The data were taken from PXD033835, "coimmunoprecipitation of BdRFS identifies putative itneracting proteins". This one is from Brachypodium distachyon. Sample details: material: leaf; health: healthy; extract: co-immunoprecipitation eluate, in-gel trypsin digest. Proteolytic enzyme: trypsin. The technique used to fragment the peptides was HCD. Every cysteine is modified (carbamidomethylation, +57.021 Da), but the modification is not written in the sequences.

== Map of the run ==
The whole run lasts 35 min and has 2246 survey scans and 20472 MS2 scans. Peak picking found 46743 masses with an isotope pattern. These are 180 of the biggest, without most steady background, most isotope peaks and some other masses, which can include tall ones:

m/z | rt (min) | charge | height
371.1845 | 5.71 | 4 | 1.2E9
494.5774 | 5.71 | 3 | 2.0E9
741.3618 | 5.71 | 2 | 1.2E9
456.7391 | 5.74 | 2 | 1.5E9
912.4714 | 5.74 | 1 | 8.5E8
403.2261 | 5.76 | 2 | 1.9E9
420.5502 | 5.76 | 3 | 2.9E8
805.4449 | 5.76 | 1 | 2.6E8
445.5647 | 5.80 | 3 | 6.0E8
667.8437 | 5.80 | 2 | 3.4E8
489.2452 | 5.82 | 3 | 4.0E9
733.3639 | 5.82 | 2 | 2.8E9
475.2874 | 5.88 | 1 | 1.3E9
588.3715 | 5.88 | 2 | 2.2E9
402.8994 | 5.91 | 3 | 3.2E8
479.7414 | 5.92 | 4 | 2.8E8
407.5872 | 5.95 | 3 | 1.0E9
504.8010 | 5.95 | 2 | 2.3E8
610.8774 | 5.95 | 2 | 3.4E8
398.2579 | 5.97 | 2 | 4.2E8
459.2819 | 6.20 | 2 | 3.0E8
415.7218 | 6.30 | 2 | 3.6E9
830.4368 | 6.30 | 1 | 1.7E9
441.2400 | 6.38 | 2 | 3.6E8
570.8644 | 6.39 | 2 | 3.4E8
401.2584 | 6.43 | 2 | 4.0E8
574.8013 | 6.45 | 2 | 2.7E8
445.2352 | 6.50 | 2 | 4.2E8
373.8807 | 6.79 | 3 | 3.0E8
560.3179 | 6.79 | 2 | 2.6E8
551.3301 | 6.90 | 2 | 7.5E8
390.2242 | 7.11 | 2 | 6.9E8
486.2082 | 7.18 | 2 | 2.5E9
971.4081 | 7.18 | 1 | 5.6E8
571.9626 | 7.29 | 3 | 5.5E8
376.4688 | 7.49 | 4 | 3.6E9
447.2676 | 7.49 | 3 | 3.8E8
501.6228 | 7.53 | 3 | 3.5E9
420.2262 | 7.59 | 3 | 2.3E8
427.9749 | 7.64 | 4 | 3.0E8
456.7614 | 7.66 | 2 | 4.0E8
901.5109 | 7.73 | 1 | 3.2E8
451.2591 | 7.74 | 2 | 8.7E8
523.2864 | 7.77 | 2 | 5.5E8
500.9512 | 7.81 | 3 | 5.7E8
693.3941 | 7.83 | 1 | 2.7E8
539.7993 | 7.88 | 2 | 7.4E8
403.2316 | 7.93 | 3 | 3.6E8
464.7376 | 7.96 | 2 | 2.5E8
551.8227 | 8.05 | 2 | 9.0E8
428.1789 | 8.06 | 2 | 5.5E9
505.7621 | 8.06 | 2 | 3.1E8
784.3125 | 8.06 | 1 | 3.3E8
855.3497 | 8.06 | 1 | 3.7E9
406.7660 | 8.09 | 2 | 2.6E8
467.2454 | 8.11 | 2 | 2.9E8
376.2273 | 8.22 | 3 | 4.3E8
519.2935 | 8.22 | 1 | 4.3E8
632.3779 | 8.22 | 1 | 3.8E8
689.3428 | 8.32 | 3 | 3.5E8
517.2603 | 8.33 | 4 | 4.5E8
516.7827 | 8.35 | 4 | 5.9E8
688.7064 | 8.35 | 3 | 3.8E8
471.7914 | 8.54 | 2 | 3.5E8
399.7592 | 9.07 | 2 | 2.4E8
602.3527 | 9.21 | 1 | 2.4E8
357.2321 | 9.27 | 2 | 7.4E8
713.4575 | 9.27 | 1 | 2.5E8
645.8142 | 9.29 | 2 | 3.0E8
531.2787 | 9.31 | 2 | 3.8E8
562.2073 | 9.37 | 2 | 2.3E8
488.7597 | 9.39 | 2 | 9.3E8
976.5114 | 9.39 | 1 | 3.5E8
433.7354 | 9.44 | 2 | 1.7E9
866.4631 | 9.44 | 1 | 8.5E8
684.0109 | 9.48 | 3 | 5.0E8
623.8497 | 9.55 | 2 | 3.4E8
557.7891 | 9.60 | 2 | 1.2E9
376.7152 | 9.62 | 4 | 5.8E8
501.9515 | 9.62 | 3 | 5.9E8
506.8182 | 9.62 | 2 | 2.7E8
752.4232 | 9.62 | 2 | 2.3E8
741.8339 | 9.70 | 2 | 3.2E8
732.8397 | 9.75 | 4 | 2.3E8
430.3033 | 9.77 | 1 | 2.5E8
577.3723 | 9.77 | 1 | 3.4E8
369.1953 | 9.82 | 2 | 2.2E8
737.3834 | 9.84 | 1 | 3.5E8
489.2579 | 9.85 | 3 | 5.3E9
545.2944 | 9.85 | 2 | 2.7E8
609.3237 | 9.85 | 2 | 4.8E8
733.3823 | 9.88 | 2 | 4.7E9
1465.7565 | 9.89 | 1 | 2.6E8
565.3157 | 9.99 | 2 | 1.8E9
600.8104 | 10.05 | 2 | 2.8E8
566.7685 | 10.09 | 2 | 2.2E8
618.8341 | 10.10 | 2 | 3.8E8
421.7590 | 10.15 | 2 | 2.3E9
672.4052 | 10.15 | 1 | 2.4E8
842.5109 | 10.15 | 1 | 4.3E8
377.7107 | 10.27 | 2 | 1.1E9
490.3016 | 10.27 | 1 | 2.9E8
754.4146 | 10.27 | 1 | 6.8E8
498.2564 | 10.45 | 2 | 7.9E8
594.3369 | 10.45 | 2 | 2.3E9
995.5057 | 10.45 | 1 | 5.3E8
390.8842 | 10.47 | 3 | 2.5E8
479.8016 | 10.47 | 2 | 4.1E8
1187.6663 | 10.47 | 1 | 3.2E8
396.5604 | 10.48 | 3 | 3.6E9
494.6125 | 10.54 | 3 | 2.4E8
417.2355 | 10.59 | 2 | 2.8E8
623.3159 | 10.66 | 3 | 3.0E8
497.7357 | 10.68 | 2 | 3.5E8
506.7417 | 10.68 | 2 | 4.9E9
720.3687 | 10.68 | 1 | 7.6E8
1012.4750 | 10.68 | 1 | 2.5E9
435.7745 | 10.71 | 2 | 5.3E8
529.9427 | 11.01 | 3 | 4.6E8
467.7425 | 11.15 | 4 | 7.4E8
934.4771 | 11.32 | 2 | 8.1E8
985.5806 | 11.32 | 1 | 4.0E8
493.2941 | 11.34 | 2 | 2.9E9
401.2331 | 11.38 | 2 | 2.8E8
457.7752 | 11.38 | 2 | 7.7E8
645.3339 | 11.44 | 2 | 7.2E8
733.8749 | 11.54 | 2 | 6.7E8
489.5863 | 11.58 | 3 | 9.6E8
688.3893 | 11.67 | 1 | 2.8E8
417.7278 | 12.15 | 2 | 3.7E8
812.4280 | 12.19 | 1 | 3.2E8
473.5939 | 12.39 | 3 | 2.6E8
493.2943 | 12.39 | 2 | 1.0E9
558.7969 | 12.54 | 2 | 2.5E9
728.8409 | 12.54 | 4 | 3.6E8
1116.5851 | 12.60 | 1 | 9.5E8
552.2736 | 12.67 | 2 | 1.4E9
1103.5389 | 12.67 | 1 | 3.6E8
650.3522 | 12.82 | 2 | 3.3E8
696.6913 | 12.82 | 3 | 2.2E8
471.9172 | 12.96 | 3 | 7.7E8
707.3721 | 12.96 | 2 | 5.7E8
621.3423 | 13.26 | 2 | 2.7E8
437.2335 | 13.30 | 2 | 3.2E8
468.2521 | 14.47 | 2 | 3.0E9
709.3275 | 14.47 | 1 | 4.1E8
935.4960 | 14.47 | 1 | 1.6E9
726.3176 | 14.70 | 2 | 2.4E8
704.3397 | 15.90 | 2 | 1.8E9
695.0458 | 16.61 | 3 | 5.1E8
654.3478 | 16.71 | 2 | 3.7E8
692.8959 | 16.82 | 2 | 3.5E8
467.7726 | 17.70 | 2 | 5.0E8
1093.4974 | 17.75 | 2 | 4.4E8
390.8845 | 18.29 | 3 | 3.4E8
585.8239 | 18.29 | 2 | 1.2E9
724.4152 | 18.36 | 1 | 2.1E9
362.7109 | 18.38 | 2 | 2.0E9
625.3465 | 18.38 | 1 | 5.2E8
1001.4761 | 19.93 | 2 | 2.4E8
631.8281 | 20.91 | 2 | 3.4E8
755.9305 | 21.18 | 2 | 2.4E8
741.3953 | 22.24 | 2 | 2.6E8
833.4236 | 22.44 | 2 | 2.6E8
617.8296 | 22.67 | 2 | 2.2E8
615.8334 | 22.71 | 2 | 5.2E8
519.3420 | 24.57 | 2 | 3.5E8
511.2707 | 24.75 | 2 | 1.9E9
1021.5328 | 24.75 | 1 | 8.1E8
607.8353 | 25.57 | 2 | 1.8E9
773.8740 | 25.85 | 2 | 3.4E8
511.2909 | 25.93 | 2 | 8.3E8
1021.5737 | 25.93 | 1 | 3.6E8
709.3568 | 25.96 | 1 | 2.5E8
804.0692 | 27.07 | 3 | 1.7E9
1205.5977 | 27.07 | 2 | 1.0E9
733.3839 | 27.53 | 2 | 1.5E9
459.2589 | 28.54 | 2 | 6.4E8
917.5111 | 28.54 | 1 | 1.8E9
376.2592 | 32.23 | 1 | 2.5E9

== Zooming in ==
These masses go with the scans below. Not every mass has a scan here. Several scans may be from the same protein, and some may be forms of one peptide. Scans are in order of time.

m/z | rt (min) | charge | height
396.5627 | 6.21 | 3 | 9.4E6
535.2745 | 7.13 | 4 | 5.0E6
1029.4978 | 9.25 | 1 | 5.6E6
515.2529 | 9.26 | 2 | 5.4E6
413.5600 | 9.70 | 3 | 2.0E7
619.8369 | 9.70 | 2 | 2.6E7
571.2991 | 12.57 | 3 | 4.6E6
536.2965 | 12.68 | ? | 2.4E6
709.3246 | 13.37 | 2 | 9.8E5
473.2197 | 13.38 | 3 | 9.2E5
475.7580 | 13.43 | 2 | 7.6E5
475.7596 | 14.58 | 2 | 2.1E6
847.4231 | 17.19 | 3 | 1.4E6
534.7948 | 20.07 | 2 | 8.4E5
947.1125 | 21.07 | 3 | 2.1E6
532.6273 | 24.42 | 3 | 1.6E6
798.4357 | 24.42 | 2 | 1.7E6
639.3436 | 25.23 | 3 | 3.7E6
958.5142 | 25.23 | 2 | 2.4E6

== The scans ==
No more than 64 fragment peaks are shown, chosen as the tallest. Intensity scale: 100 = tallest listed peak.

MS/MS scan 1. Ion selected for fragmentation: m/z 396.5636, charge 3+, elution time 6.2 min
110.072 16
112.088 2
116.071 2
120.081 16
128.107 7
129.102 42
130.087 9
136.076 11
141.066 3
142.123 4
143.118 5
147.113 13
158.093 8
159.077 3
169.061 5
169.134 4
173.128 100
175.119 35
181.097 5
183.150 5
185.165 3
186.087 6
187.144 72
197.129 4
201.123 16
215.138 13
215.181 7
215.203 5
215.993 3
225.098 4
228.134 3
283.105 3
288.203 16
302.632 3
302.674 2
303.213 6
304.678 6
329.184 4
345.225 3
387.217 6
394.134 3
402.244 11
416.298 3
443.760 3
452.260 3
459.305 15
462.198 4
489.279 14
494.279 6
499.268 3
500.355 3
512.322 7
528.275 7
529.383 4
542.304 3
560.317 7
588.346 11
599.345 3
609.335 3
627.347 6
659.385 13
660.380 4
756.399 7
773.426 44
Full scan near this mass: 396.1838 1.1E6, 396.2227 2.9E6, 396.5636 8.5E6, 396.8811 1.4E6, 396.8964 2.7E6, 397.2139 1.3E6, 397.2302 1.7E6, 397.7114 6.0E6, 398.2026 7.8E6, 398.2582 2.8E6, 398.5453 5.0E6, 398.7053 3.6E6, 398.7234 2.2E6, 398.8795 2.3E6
Proposed sequence: TVTINAEGVKR, 0.99
Ions assigned: 175.119: y1 +R | 303.213: y2 +K | 459.305: y4 +GV | 588.346: y5 +E | 659.385: y6 +A | 773.426: y7 +N | 387.217: y7²⁺ | 443.760: y8²⁺ +I | 494.279: y9²⁺ +T | 201.123: b2 +TV | 158.093: y1-NH3 | 756.399: y7-NH3 | 173.128: a2 | 186.087: internal NA | 187.144: internal TI-CO | 197.129: internal TI-H2O | 215.138: internal TI | 228.134: internal IN | 329.184: internal TIN | 112.088: immonium R-NH3

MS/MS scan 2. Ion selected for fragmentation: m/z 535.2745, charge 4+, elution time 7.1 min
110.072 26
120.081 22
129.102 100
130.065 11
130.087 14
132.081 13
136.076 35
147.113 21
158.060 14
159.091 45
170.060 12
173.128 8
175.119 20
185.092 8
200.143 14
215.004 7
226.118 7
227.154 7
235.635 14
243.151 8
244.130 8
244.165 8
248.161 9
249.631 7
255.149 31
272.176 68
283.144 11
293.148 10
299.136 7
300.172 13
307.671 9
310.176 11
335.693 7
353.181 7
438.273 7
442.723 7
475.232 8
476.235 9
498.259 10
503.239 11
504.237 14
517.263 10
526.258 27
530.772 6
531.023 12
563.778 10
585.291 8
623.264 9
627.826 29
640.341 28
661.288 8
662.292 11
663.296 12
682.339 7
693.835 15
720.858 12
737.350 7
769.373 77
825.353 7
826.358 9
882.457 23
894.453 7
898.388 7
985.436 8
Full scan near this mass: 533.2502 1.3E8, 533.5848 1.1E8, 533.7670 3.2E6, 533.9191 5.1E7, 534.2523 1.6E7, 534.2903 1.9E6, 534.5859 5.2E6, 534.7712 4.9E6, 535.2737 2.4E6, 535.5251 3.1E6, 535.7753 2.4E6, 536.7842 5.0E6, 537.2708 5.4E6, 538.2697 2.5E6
Proposed sequence: FRGHSLADPDELRRPDEK, 0.90
Ions assigned: 147.113: y1 +K | 627.826: y10²⁺ | 720.858: y12²⁺ +AD | 498.259: b4 | 249.631: b4²⁺ | 585.291: b5 +S | 293.148: b5²⁺ | 442.723: b8²⁺ +LAD | 129.102: y1-H2O | 130.087: y1-NH3 | 530.772: p-H2O⁴⁺ | 110.072: immonium H | 120.081: immonium F | 531.023: p-H2O⁴⁺ iso1

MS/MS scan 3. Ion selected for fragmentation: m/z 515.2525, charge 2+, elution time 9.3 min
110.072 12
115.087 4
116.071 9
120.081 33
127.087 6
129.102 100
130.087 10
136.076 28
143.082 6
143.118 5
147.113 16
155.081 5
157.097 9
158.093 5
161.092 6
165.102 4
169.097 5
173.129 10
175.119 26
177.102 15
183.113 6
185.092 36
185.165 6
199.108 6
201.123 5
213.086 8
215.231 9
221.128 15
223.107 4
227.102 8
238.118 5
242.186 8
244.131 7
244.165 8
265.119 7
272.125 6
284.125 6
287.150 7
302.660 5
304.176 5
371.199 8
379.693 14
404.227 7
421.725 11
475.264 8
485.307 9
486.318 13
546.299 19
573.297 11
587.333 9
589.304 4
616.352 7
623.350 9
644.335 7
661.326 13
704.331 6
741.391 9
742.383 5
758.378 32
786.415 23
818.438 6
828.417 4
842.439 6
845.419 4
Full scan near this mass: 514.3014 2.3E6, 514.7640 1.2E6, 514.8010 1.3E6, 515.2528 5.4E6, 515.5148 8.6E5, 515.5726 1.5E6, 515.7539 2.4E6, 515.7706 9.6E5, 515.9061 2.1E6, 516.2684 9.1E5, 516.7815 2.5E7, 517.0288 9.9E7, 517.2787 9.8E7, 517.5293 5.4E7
Proposed sequence: [Acetyl]-AASPSSQSPR, 0.90
Ions assigned: 175.119: y1 +R | 661.326: y6 | 758.378: y7 +P | 379.693: y7²⁺ | 185.092: b2 +[Acetyl]-AA | 272.125: b3 +S | 158.093: y1-NH3 | 157.097: a2 | 244.131: a3

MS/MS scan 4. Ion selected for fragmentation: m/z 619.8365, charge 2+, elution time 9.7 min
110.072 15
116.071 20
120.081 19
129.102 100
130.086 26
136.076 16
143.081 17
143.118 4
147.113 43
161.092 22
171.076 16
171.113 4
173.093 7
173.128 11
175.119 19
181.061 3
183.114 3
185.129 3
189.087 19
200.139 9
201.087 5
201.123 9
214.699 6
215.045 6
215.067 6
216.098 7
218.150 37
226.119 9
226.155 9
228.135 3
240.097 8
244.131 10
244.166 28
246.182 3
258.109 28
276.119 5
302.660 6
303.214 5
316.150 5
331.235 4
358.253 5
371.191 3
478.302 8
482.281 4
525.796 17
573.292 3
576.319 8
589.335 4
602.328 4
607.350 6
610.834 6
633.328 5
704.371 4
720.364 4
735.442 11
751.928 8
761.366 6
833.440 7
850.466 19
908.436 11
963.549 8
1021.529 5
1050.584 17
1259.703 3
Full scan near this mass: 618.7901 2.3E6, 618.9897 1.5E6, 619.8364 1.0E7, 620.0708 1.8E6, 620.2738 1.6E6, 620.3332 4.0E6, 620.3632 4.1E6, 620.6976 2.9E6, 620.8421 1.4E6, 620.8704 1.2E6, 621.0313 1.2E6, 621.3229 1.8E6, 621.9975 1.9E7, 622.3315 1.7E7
Proposed sequence: STSLDKEFIAK, 0.99
Ions assigned: 147.113: y1 +K | 218.150: y2 +A | 331.235: y3 +I | 478.302: y4 +F | 607.350: y5 +E | 735.442: y6 +K | 850.466: y7 +D | 963.549: y8 +L | 482.281: y8²⁺ | 1050.584: y9 +S | 525.796: y9²⁺ | 576.319: y10²⁺ +T | 189.087: b2 +ST | 276.119: b3 +S | 761.366: b7 | 908.436: b8 +F | 1021.529: b9 +I | 129.102: y1-H2O | 130.086: y1-NH3 | 200.139: y2-H2O | 201.123: y2-NH3 | 589.335: y5-H2O | 833.440: y7-NH3 | 171.076: b2-H2O | 258.109: b3-H2O | 371.191: b4-H2O | 161.092: a2 | 610.834: p-H2O²⁺ | 185.129: internal IA | 244.131: internal DK | 316.150: internal SLD | 120.081: immonium F

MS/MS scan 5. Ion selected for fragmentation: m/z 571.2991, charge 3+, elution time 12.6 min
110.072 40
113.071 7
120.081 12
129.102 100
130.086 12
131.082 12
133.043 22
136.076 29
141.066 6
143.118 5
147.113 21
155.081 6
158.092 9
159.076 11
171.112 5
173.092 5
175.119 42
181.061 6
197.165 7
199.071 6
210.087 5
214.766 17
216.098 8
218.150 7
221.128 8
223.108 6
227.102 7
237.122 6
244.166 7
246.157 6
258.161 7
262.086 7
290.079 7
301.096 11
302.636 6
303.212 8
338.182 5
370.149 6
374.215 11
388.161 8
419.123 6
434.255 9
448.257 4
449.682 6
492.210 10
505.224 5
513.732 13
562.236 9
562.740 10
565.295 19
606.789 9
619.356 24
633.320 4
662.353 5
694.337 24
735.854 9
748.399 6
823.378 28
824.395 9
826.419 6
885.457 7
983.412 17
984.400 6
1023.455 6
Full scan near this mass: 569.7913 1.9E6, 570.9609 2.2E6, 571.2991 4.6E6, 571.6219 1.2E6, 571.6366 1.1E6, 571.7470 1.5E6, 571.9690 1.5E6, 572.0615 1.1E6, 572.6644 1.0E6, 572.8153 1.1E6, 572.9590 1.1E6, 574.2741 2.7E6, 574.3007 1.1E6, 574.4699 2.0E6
Proposed sequence: KITYFQDRPDVMAK, 0.90
Ions assigned: 147.113: y1 +K | 218.150: y2 +A | 448.257: y4 +VM | 735.854: y12²⁺ | 129.102: y1-H2O | 130.086: y1-NH3 | 565.295: p-H2O³⁺ | 120.081: immonium F | 136.076: immonium Y

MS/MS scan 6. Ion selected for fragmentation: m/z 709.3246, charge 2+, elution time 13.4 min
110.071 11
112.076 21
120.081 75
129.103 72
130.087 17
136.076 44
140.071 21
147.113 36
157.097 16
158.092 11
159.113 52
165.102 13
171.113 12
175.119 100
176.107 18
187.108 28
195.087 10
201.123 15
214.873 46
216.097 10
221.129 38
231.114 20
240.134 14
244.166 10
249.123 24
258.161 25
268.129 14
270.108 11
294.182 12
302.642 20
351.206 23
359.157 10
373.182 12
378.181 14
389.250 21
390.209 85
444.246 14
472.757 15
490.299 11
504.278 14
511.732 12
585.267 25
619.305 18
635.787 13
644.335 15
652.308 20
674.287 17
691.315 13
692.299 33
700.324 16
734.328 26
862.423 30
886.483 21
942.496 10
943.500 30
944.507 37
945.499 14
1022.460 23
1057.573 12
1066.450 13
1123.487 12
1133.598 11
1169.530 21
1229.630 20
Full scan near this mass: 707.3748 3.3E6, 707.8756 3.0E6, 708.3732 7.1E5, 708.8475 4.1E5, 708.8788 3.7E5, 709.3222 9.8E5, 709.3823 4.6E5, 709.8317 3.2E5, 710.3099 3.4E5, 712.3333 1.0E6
Proposed sequence: FTFCKDDDTLR, 0.99
Ions assigned: 175.119: y1 +R | 389.250: y3 +TL | 504.278: y4 +D | 619.305: y5 +D | 734.328: y6 +D | 862.423: y7 +K | 1022.460: y8 +C | 511.732: y8²⁺ | 1169.530: y9 +F | 585.267: y9²⁺ | 635.787: y10²⁺ +T | 249.123: b2 +FT | 158.092: y1-NH3 | 359.157: y6-NH3²⁺ | 231.114: b2-H2O | 378.181: b3-H2O | 221.129: a2 | 700.324: p-H2O²⁺ | 120.081: immonium F

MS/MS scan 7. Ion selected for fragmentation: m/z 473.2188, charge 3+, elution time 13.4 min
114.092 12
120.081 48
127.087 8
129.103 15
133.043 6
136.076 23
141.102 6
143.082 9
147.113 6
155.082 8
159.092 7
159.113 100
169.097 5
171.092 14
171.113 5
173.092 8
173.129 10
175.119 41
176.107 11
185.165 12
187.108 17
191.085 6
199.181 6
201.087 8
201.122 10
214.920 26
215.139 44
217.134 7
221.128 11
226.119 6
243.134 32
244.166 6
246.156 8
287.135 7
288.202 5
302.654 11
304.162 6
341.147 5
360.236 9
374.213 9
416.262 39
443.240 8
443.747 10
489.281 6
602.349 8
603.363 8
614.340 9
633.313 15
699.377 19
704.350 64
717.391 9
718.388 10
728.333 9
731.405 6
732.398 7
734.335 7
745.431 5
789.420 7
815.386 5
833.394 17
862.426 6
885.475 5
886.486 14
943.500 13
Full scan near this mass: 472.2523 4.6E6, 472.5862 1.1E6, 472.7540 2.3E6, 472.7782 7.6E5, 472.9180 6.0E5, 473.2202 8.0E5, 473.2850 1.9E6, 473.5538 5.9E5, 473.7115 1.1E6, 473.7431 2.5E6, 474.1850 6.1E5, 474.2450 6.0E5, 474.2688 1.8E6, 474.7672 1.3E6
Same neutral mass as scan 6, in a different charge state and at about the same time. The peaks in common include that scan's y1, y6 and y7.
Proposed sequence: FTFCKDDDTLR, 0.90
Ions assigned: 175.119: y1 +R | 288.202: y2 +L | 734.335: y6 | 862.426: y7 +K | 221.128: a2 | 120.081: immonium F | 133.043: immonium C(cam)
Probable second peptide in the scan: SVGDLGPADLEGKR, 3+, precursor 471.92. Ions: 187.108: b2 | 360.236: y3 | 489.281: y4 | 717.391: y6 | 885.475: y8

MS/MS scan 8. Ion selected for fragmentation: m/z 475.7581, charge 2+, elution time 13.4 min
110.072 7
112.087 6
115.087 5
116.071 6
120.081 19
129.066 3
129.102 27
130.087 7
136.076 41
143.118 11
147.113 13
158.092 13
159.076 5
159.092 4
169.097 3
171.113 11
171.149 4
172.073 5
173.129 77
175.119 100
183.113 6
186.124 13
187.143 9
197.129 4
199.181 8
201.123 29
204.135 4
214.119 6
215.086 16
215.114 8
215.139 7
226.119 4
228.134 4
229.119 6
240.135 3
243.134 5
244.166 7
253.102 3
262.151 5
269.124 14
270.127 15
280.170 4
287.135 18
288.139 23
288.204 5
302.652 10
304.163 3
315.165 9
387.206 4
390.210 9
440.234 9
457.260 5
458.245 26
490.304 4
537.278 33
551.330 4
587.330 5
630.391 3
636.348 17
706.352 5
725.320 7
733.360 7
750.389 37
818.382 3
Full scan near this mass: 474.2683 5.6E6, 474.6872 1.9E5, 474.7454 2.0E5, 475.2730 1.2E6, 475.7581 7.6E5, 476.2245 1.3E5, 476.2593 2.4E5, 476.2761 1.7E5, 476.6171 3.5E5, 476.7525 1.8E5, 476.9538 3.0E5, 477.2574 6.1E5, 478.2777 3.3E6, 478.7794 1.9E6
Proposed sequence: SLNVFQSR, 0.99
Ions assigned: 175.119: y1 +R | 262.151: y2 +S | 390.210: y3 +Q | 537.278: y4 +F | 636.348: y5 +V | 750.389: y6 +N | 201.123: b2 +SL | 315.165: b3 +N | 158.092: y1-NH3 | 733.360: y6-NH3 | 183.113: b2-H2O | 173.129: a2 | 186.124: internal NV-CO | 214.119: internal NV | 228.134: internal LN | 112.087: immonium R-NH3 | 120.081: immonium F

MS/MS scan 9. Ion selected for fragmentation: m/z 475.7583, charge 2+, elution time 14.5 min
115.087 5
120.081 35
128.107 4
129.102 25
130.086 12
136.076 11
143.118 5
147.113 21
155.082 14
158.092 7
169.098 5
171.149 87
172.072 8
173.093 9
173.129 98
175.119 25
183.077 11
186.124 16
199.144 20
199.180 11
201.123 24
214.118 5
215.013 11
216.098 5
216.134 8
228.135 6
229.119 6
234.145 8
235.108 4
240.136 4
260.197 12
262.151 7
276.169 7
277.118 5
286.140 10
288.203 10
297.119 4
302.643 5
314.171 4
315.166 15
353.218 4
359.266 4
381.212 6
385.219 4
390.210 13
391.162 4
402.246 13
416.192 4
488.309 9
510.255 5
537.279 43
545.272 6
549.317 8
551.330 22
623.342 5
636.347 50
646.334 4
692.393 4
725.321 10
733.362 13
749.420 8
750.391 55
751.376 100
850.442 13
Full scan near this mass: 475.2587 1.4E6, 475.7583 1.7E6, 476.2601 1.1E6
Same precursor as scan 8. Recurring here: that scan's b2, b3, y1, y2, y3, y4, y5 and y6.
Proposed sequence: SLNVFQSR, 0.99
Ions assigned: 175.119: y1 +R | 262.151: y2 +S | 390.210: y3 +Q | 537.279: y4 +F | 636.347: y5 +V | 750.391: y6 +N | 201.123: b2 +SL | 315.166: b3 +N | 158.092: y1-NH3 | 733.362: y6-NH3 | 173.129: a2 | 120.081: immonium F

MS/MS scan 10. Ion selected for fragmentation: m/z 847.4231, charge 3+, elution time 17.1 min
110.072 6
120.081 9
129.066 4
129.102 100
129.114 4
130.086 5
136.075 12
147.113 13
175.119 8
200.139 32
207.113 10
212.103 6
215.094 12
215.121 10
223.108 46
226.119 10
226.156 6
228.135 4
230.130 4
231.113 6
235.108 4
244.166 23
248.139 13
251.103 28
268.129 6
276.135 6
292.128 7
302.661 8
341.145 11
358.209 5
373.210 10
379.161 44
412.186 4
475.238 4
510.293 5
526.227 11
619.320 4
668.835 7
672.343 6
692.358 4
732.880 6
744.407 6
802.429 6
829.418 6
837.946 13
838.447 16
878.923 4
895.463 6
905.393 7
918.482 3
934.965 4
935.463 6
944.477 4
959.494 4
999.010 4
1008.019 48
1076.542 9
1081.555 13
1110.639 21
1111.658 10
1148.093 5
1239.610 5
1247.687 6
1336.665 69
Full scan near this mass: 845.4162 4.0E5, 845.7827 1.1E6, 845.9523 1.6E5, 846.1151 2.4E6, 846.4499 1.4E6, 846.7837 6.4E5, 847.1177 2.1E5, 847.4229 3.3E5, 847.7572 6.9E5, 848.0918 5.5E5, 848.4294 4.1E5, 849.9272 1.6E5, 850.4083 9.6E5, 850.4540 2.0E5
Proposed sequence: SYQFPQDAGPMAHPIRPHSYIK, 0.99
Ions assigned: 147.113: y1 +K | 510.293: y4 +SYI | 744.407: y6 +PH | 1110.639: y9 +PIR | 1247.687: y10 +H | 802.429: y14²⁺ | 837.946: y15²⁺ +A | 895.463: y16²⁺ +D | 959.494: y17²⁺ +Q | 1008.019: y18²⁺ +P | 1081.555: y19²⁺ +F | 251.103: b2 +SY | 379.161: b3 +Q | 526.227: b4 +F | 129.102: y1-H2O | 130.086: y1-NH3 | 999.010: y18-H2O²⁺ | 223.108: a2 | 226.119: internal AGP | 341.145: internal PQD | 412.186: internal PQDA | 110.072: immonium H | 120.081: immonium F | 129.114: immonium R | 136.075: immonium Y | 838.447: y15²⁺ iso1

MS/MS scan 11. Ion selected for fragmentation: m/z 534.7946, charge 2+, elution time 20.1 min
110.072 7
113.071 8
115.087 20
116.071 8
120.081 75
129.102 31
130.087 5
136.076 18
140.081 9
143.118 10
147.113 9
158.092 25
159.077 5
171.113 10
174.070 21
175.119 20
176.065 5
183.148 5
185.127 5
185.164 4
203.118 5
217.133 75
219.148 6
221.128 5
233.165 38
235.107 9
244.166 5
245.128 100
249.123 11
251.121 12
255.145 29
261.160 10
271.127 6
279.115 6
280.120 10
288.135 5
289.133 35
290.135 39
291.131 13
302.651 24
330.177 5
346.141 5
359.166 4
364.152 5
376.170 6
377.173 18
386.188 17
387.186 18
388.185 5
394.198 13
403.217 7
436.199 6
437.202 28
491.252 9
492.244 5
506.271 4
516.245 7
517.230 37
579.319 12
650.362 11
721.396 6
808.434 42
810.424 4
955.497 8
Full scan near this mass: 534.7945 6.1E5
Proposed sequence: IFSAAFVASR, 0.85
Ions assigned: 175.119: y1 +R | 579.319: y5 | 650.362: y6 +A | 721.396: y7 +A | 808.434: y8 +S | 955.497: y9 +F | 261.160: b2 +IF | 158.092: y1-NH3 | 245.128: y2-NH3 | 330.177: b3-H2O | 233.165: a2 | 120.081: immonium F

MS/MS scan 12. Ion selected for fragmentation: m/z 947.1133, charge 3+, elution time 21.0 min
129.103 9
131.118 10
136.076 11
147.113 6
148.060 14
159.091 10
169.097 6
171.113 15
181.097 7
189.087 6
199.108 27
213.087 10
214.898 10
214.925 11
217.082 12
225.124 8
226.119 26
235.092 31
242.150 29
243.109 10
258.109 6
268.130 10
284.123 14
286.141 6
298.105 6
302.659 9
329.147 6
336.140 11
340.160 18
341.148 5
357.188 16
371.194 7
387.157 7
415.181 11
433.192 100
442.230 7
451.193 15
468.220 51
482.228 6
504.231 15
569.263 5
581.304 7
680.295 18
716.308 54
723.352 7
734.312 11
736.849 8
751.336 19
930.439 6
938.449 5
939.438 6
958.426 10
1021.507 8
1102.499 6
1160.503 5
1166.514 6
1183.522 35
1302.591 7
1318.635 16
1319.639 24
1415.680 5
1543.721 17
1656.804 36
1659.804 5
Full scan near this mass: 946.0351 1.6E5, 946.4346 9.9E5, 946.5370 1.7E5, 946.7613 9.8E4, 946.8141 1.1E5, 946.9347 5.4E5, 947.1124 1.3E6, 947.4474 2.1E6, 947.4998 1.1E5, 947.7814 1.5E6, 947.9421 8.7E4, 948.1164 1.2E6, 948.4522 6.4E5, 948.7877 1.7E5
Proposed sequence: LQEAYSEHPAFQAALPQNQPDAPTSE, 0.99
Ions assigned: 148.060: y1 +E | 235.092: y2 +S | 336.140: y3 +T | 433.192: y4 +P | 504.231: y5 +A | 716.308: y7 +PD | 1183.522: y11 | 242.150: b2 +LQ | 371.194: b3 +E | 442.230: b4 +A | 958.426: b8 | 736.849: b13²⁺ | 1543.721: b14 +A | 1656.804: b15 +L | 217.082: y2-H2O | 415.181: y4-H2O | 225.124: b2-NH3 | 169.097: internal PA | 171.113: internal PT-CO | 181.097: internal PT-H2O | 189.087: internal TS | 199.108: internal PT | 213.087: internal PD | 226.119: internal PQ | 243.109: internal QN | 258.109: internal QE | 268.130: internal PTS-H2O | 284.123: internal PDA | 286.141: internal PTS | 329.147: internal QEA | 340.160: internal PQN | 341.148: internal QPD | 451.193: internal SEHP | 468.220: internal PQNQ | 680.295: internal PQNQPD | 136.076: immonium Y

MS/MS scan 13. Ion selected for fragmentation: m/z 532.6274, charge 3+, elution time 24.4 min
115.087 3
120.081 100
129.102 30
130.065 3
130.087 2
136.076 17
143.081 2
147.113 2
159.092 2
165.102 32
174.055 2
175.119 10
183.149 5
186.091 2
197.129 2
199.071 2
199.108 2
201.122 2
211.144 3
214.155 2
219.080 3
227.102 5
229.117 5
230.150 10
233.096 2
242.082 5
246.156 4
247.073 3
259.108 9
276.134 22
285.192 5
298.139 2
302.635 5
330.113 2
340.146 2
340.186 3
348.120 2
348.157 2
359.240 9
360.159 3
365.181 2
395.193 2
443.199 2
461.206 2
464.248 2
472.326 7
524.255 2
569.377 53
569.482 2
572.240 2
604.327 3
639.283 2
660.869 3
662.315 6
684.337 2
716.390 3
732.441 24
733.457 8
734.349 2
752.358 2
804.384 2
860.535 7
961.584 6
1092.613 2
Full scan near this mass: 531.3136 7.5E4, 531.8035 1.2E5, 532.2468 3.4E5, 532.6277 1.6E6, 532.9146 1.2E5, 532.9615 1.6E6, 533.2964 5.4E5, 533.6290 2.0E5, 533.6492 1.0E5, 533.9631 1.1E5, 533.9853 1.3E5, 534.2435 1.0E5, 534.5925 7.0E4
Proposed sequence: FQIDMTKYPILAR, 0.99
Ions assigned: 175.119: y1 +R | 246.156: y2 +A | 359.240: y3 +L | 472.326: y4 +I | 569.377: y5 +P | 285.192: y5²⁺ | 732.441: y6 +Y | 860.535: y7 +K | 961.584: y8 +T | 1092.613: y9 +M | 604.327: y10²⁺ +D | 660.869: y11²⁺ +I | 276.134: b2 +FQ | 716.390: y12-NH3²⁺ | 259.108: b2-NH3 | 183.149: internal PI-CO | 201.122: internal ID-CO | 211.144: internal PI | 219.080: internal DM-CO | 229.117: internal ID | 230.150: internal TK | 233.096: internal MT | 247.073: internal DM | 330.113: internal DMT-H2O | 348.120: internal DMT | 360.159: internal IDM | 461.206: internal IDMT | 524.255: internal MTKY | 120.081: immonium F | 136.076: immonium Y

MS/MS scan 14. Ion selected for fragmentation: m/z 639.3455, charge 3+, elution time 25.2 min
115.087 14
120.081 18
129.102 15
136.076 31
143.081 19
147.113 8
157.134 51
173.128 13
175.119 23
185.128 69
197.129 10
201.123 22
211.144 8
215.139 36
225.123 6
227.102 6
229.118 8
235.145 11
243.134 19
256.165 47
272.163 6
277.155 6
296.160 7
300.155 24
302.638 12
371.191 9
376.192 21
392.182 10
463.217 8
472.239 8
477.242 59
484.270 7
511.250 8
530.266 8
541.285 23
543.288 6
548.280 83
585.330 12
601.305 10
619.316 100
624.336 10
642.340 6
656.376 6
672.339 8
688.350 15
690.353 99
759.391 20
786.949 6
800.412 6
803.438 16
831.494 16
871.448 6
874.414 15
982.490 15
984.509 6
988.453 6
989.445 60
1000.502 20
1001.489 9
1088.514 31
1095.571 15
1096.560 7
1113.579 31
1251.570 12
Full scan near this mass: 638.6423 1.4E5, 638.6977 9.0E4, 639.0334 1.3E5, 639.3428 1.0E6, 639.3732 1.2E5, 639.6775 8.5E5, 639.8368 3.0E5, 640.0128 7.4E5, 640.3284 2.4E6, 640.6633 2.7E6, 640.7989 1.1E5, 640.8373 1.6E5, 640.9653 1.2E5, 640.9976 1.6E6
Proposed sequence: ELASQLKDDLLAAATSNR, 0.99
Ions assigned: 175.119: y1 +R | 376.192: y3 +SN | 477.242: y4 +T | 548.280: y5 +A | 619.316: y6 +A | 690.353: y7 +A | 803.438: y8 +L | 243.134: b2 +EL | 642.340: b6 | 1000.502: b9 +KDD | 1113.579: b10 +L | 871.448: b17²⁺ | 530.266: y5-H2O | 601.305: y6-H2O | 672.339: y7-H2O | 225.123: b2-H2O | 296.160: b3-H2O | 511.250: b5-H2O | 624.336: b6-H2O | 982.490: b9-H2O | 1095.571: b10-H2O | 1096.560: b10-NH3 | 215.139: a2 | 115.087: internal AA-CO | 143.081: internal AA | 157.134: internal LA-CO | 185.128: internal LA | 201.123: internal DL-CO | 229.118: internal DL | 256.165: internal LAA | 272.163: internal LAS | 472.239: internal LKDD

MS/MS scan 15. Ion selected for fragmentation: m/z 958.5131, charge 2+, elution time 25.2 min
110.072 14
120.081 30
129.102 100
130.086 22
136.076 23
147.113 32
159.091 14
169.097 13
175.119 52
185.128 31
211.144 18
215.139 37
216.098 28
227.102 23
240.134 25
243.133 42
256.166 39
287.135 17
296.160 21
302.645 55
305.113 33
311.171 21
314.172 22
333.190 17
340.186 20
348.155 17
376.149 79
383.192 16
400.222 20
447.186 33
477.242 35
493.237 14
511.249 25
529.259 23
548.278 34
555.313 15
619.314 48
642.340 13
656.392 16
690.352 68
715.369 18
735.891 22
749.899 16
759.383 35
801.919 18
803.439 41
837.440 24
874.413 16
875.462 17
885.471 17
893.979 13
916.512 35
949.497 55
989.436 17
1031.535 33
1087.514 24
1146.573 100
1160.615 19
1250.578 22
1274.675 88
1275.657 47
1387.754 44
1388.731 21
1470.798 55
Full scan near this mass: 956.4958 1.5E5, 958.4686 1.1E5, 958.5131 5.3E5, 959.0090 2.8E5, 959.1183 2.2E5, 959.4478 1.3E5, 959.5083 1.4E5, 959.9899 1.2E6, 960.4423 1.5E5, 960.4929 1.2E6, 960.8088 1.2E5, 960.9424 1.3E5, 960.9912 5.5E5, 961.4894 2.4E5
The same neutral mass as scan 14, in a different charge state and at about the same time. The peaks in common include scan 14's b2, b6, y1, y4, y5, y6, y7 and y8.
Proposed sequence: ELASQLKDDLLAAATSNR, 0.99
Ions assigned: 175.119: y1 +R | 477.242: y4 +TSN | 548.278: y5 +A | 619.314: y6 +A | 690.352: y7 +A | 803.439: y8 +L | 916.512: y9 +L | 1031.535: y10 +D | 1146.573: y11 +D | 1274.675: y12 +K | 1387.754: y13 +L | 801.919: y15²⁺ +SQ | 837.440: y16²⁺ +A | 893.979: y17²⁺ +L | 243.133: b2 +EL | 314.172: b3 +A | 529.259: b5 +SQ | 642.340: b6 +L | 885.471: b8 +KD | 749.899: y14-NH3²⁺ | 296.160: b3-H2O | 383.192: b4-H2O | 511.249: b5-H2O | 215.139: a2 | 949.497: p-H2O²⁺ | 185.128: internal LA | 216.098: internal SQ | 256.166: internal LAA | 287.135: internal ASQ

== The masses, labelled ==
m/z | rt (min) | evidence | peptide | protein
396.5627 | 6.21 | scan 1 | TVTINAEGVKR | Proteasome subunit beta (I1H1Q7)
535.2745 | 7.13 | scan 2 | FRGHSLADPDELRRPDEK | Pyruvate dehydrogenase E1 component subunit alpha (I1IVQ0)
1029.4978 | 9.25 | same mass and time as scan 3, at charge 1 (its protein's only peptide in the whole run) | [Acetyl]-AASPSSQSPR | BTB domain-containing protein (A0A0Q3JFV5) (rests on one peptide)
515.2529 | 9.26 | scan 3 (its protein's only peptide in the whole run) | [Acetyl]-AASPSSQSPR | BTB domain-containing protein (A0A0Q3JFV5) (rests on one peptide)
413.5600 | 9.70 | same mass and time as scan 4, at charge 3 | STSLDKEFIAK | Puromycin-sensitive aminopeptidase (A0A0Q3F8V4)
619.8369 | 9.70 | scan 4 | STSLDKEFIAK | Puromycin-sensitive aminopeptidase (A0A0Q3F8V4)
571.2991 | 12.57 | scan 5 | KITYFQDRPDVMAK | Puromycin-sensitive aminopeptidase (A0A0Q3F8V4)
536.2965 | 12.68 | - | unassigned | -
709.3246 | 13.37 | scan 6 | FTFCKDDDTLR | Aminotransferase class I/classII large domain-containing protein (I1IQP0)
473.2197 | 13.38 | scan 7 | FTFCKDDDTLR | Aminotransferase class I/classII large domain-containing protein (I1IQP0)
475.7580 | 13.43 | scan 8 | SLNVFQSR | Puromycin-sensitive aminopeptidase (A0A0Q3F8V4)
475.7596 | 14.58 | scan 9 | SLNVFQSR | Puromycin-sensitive aminopeptidase (A0A0Q3F8V4)
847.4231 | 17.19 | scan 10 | SYQFPQDAGPMAHPIRPHSYIK | Puromycin-sensitive aminopeptidase (A0A0Q3F8V4)
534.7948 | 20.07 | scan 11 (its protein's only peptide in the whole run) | IFSAAFVASR | PsbP C-terminal domain-containing protein (I1IXW4) (rests on one peptide)
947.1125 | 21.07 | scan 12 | LQEAYSEHPAFQAALPQNQPDAPTSE | GST C-terminal domain-containing protein (A0A0Q3EZG9)
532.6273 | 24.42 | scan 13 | FQIDMTKYPILAR | GST C-terminal domain-containing protein (A0A0Q3EZG9)
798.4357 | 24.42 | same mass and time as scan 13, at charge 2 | FQIDMTKYPILAR | GST C-terminal domain-containing protein (A0A0Q3EZG9)
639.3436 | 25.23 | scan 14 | ELASQLKDDLLAAATSNR | Puromycin-sensitive aminopeptidase (A0A0Q3F8V4)
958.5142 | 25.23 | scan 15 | ELASQLKDDLLAAATSNR | Puromycin-sensitive aminopeptidase (A0A0Q3F8V4)

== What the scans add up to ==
- Scans 4, 5, 8, 9, 10, 14 and 15: 5 peptides of Puromycin-sensitive aminopeptidase (LOC100838708, A0A0Q3F8V4). These scans cover residues 231-244, 371-378, 454-475, 722-732 and 764-781 of its 988 residues.
- Scans 12 and 13: 2 peptides of GST C-terminal domain-containing protein (BRADI_4g40174v3, A0A0Q3EZG9). These scans cover residues 103-141 of its 141 residues.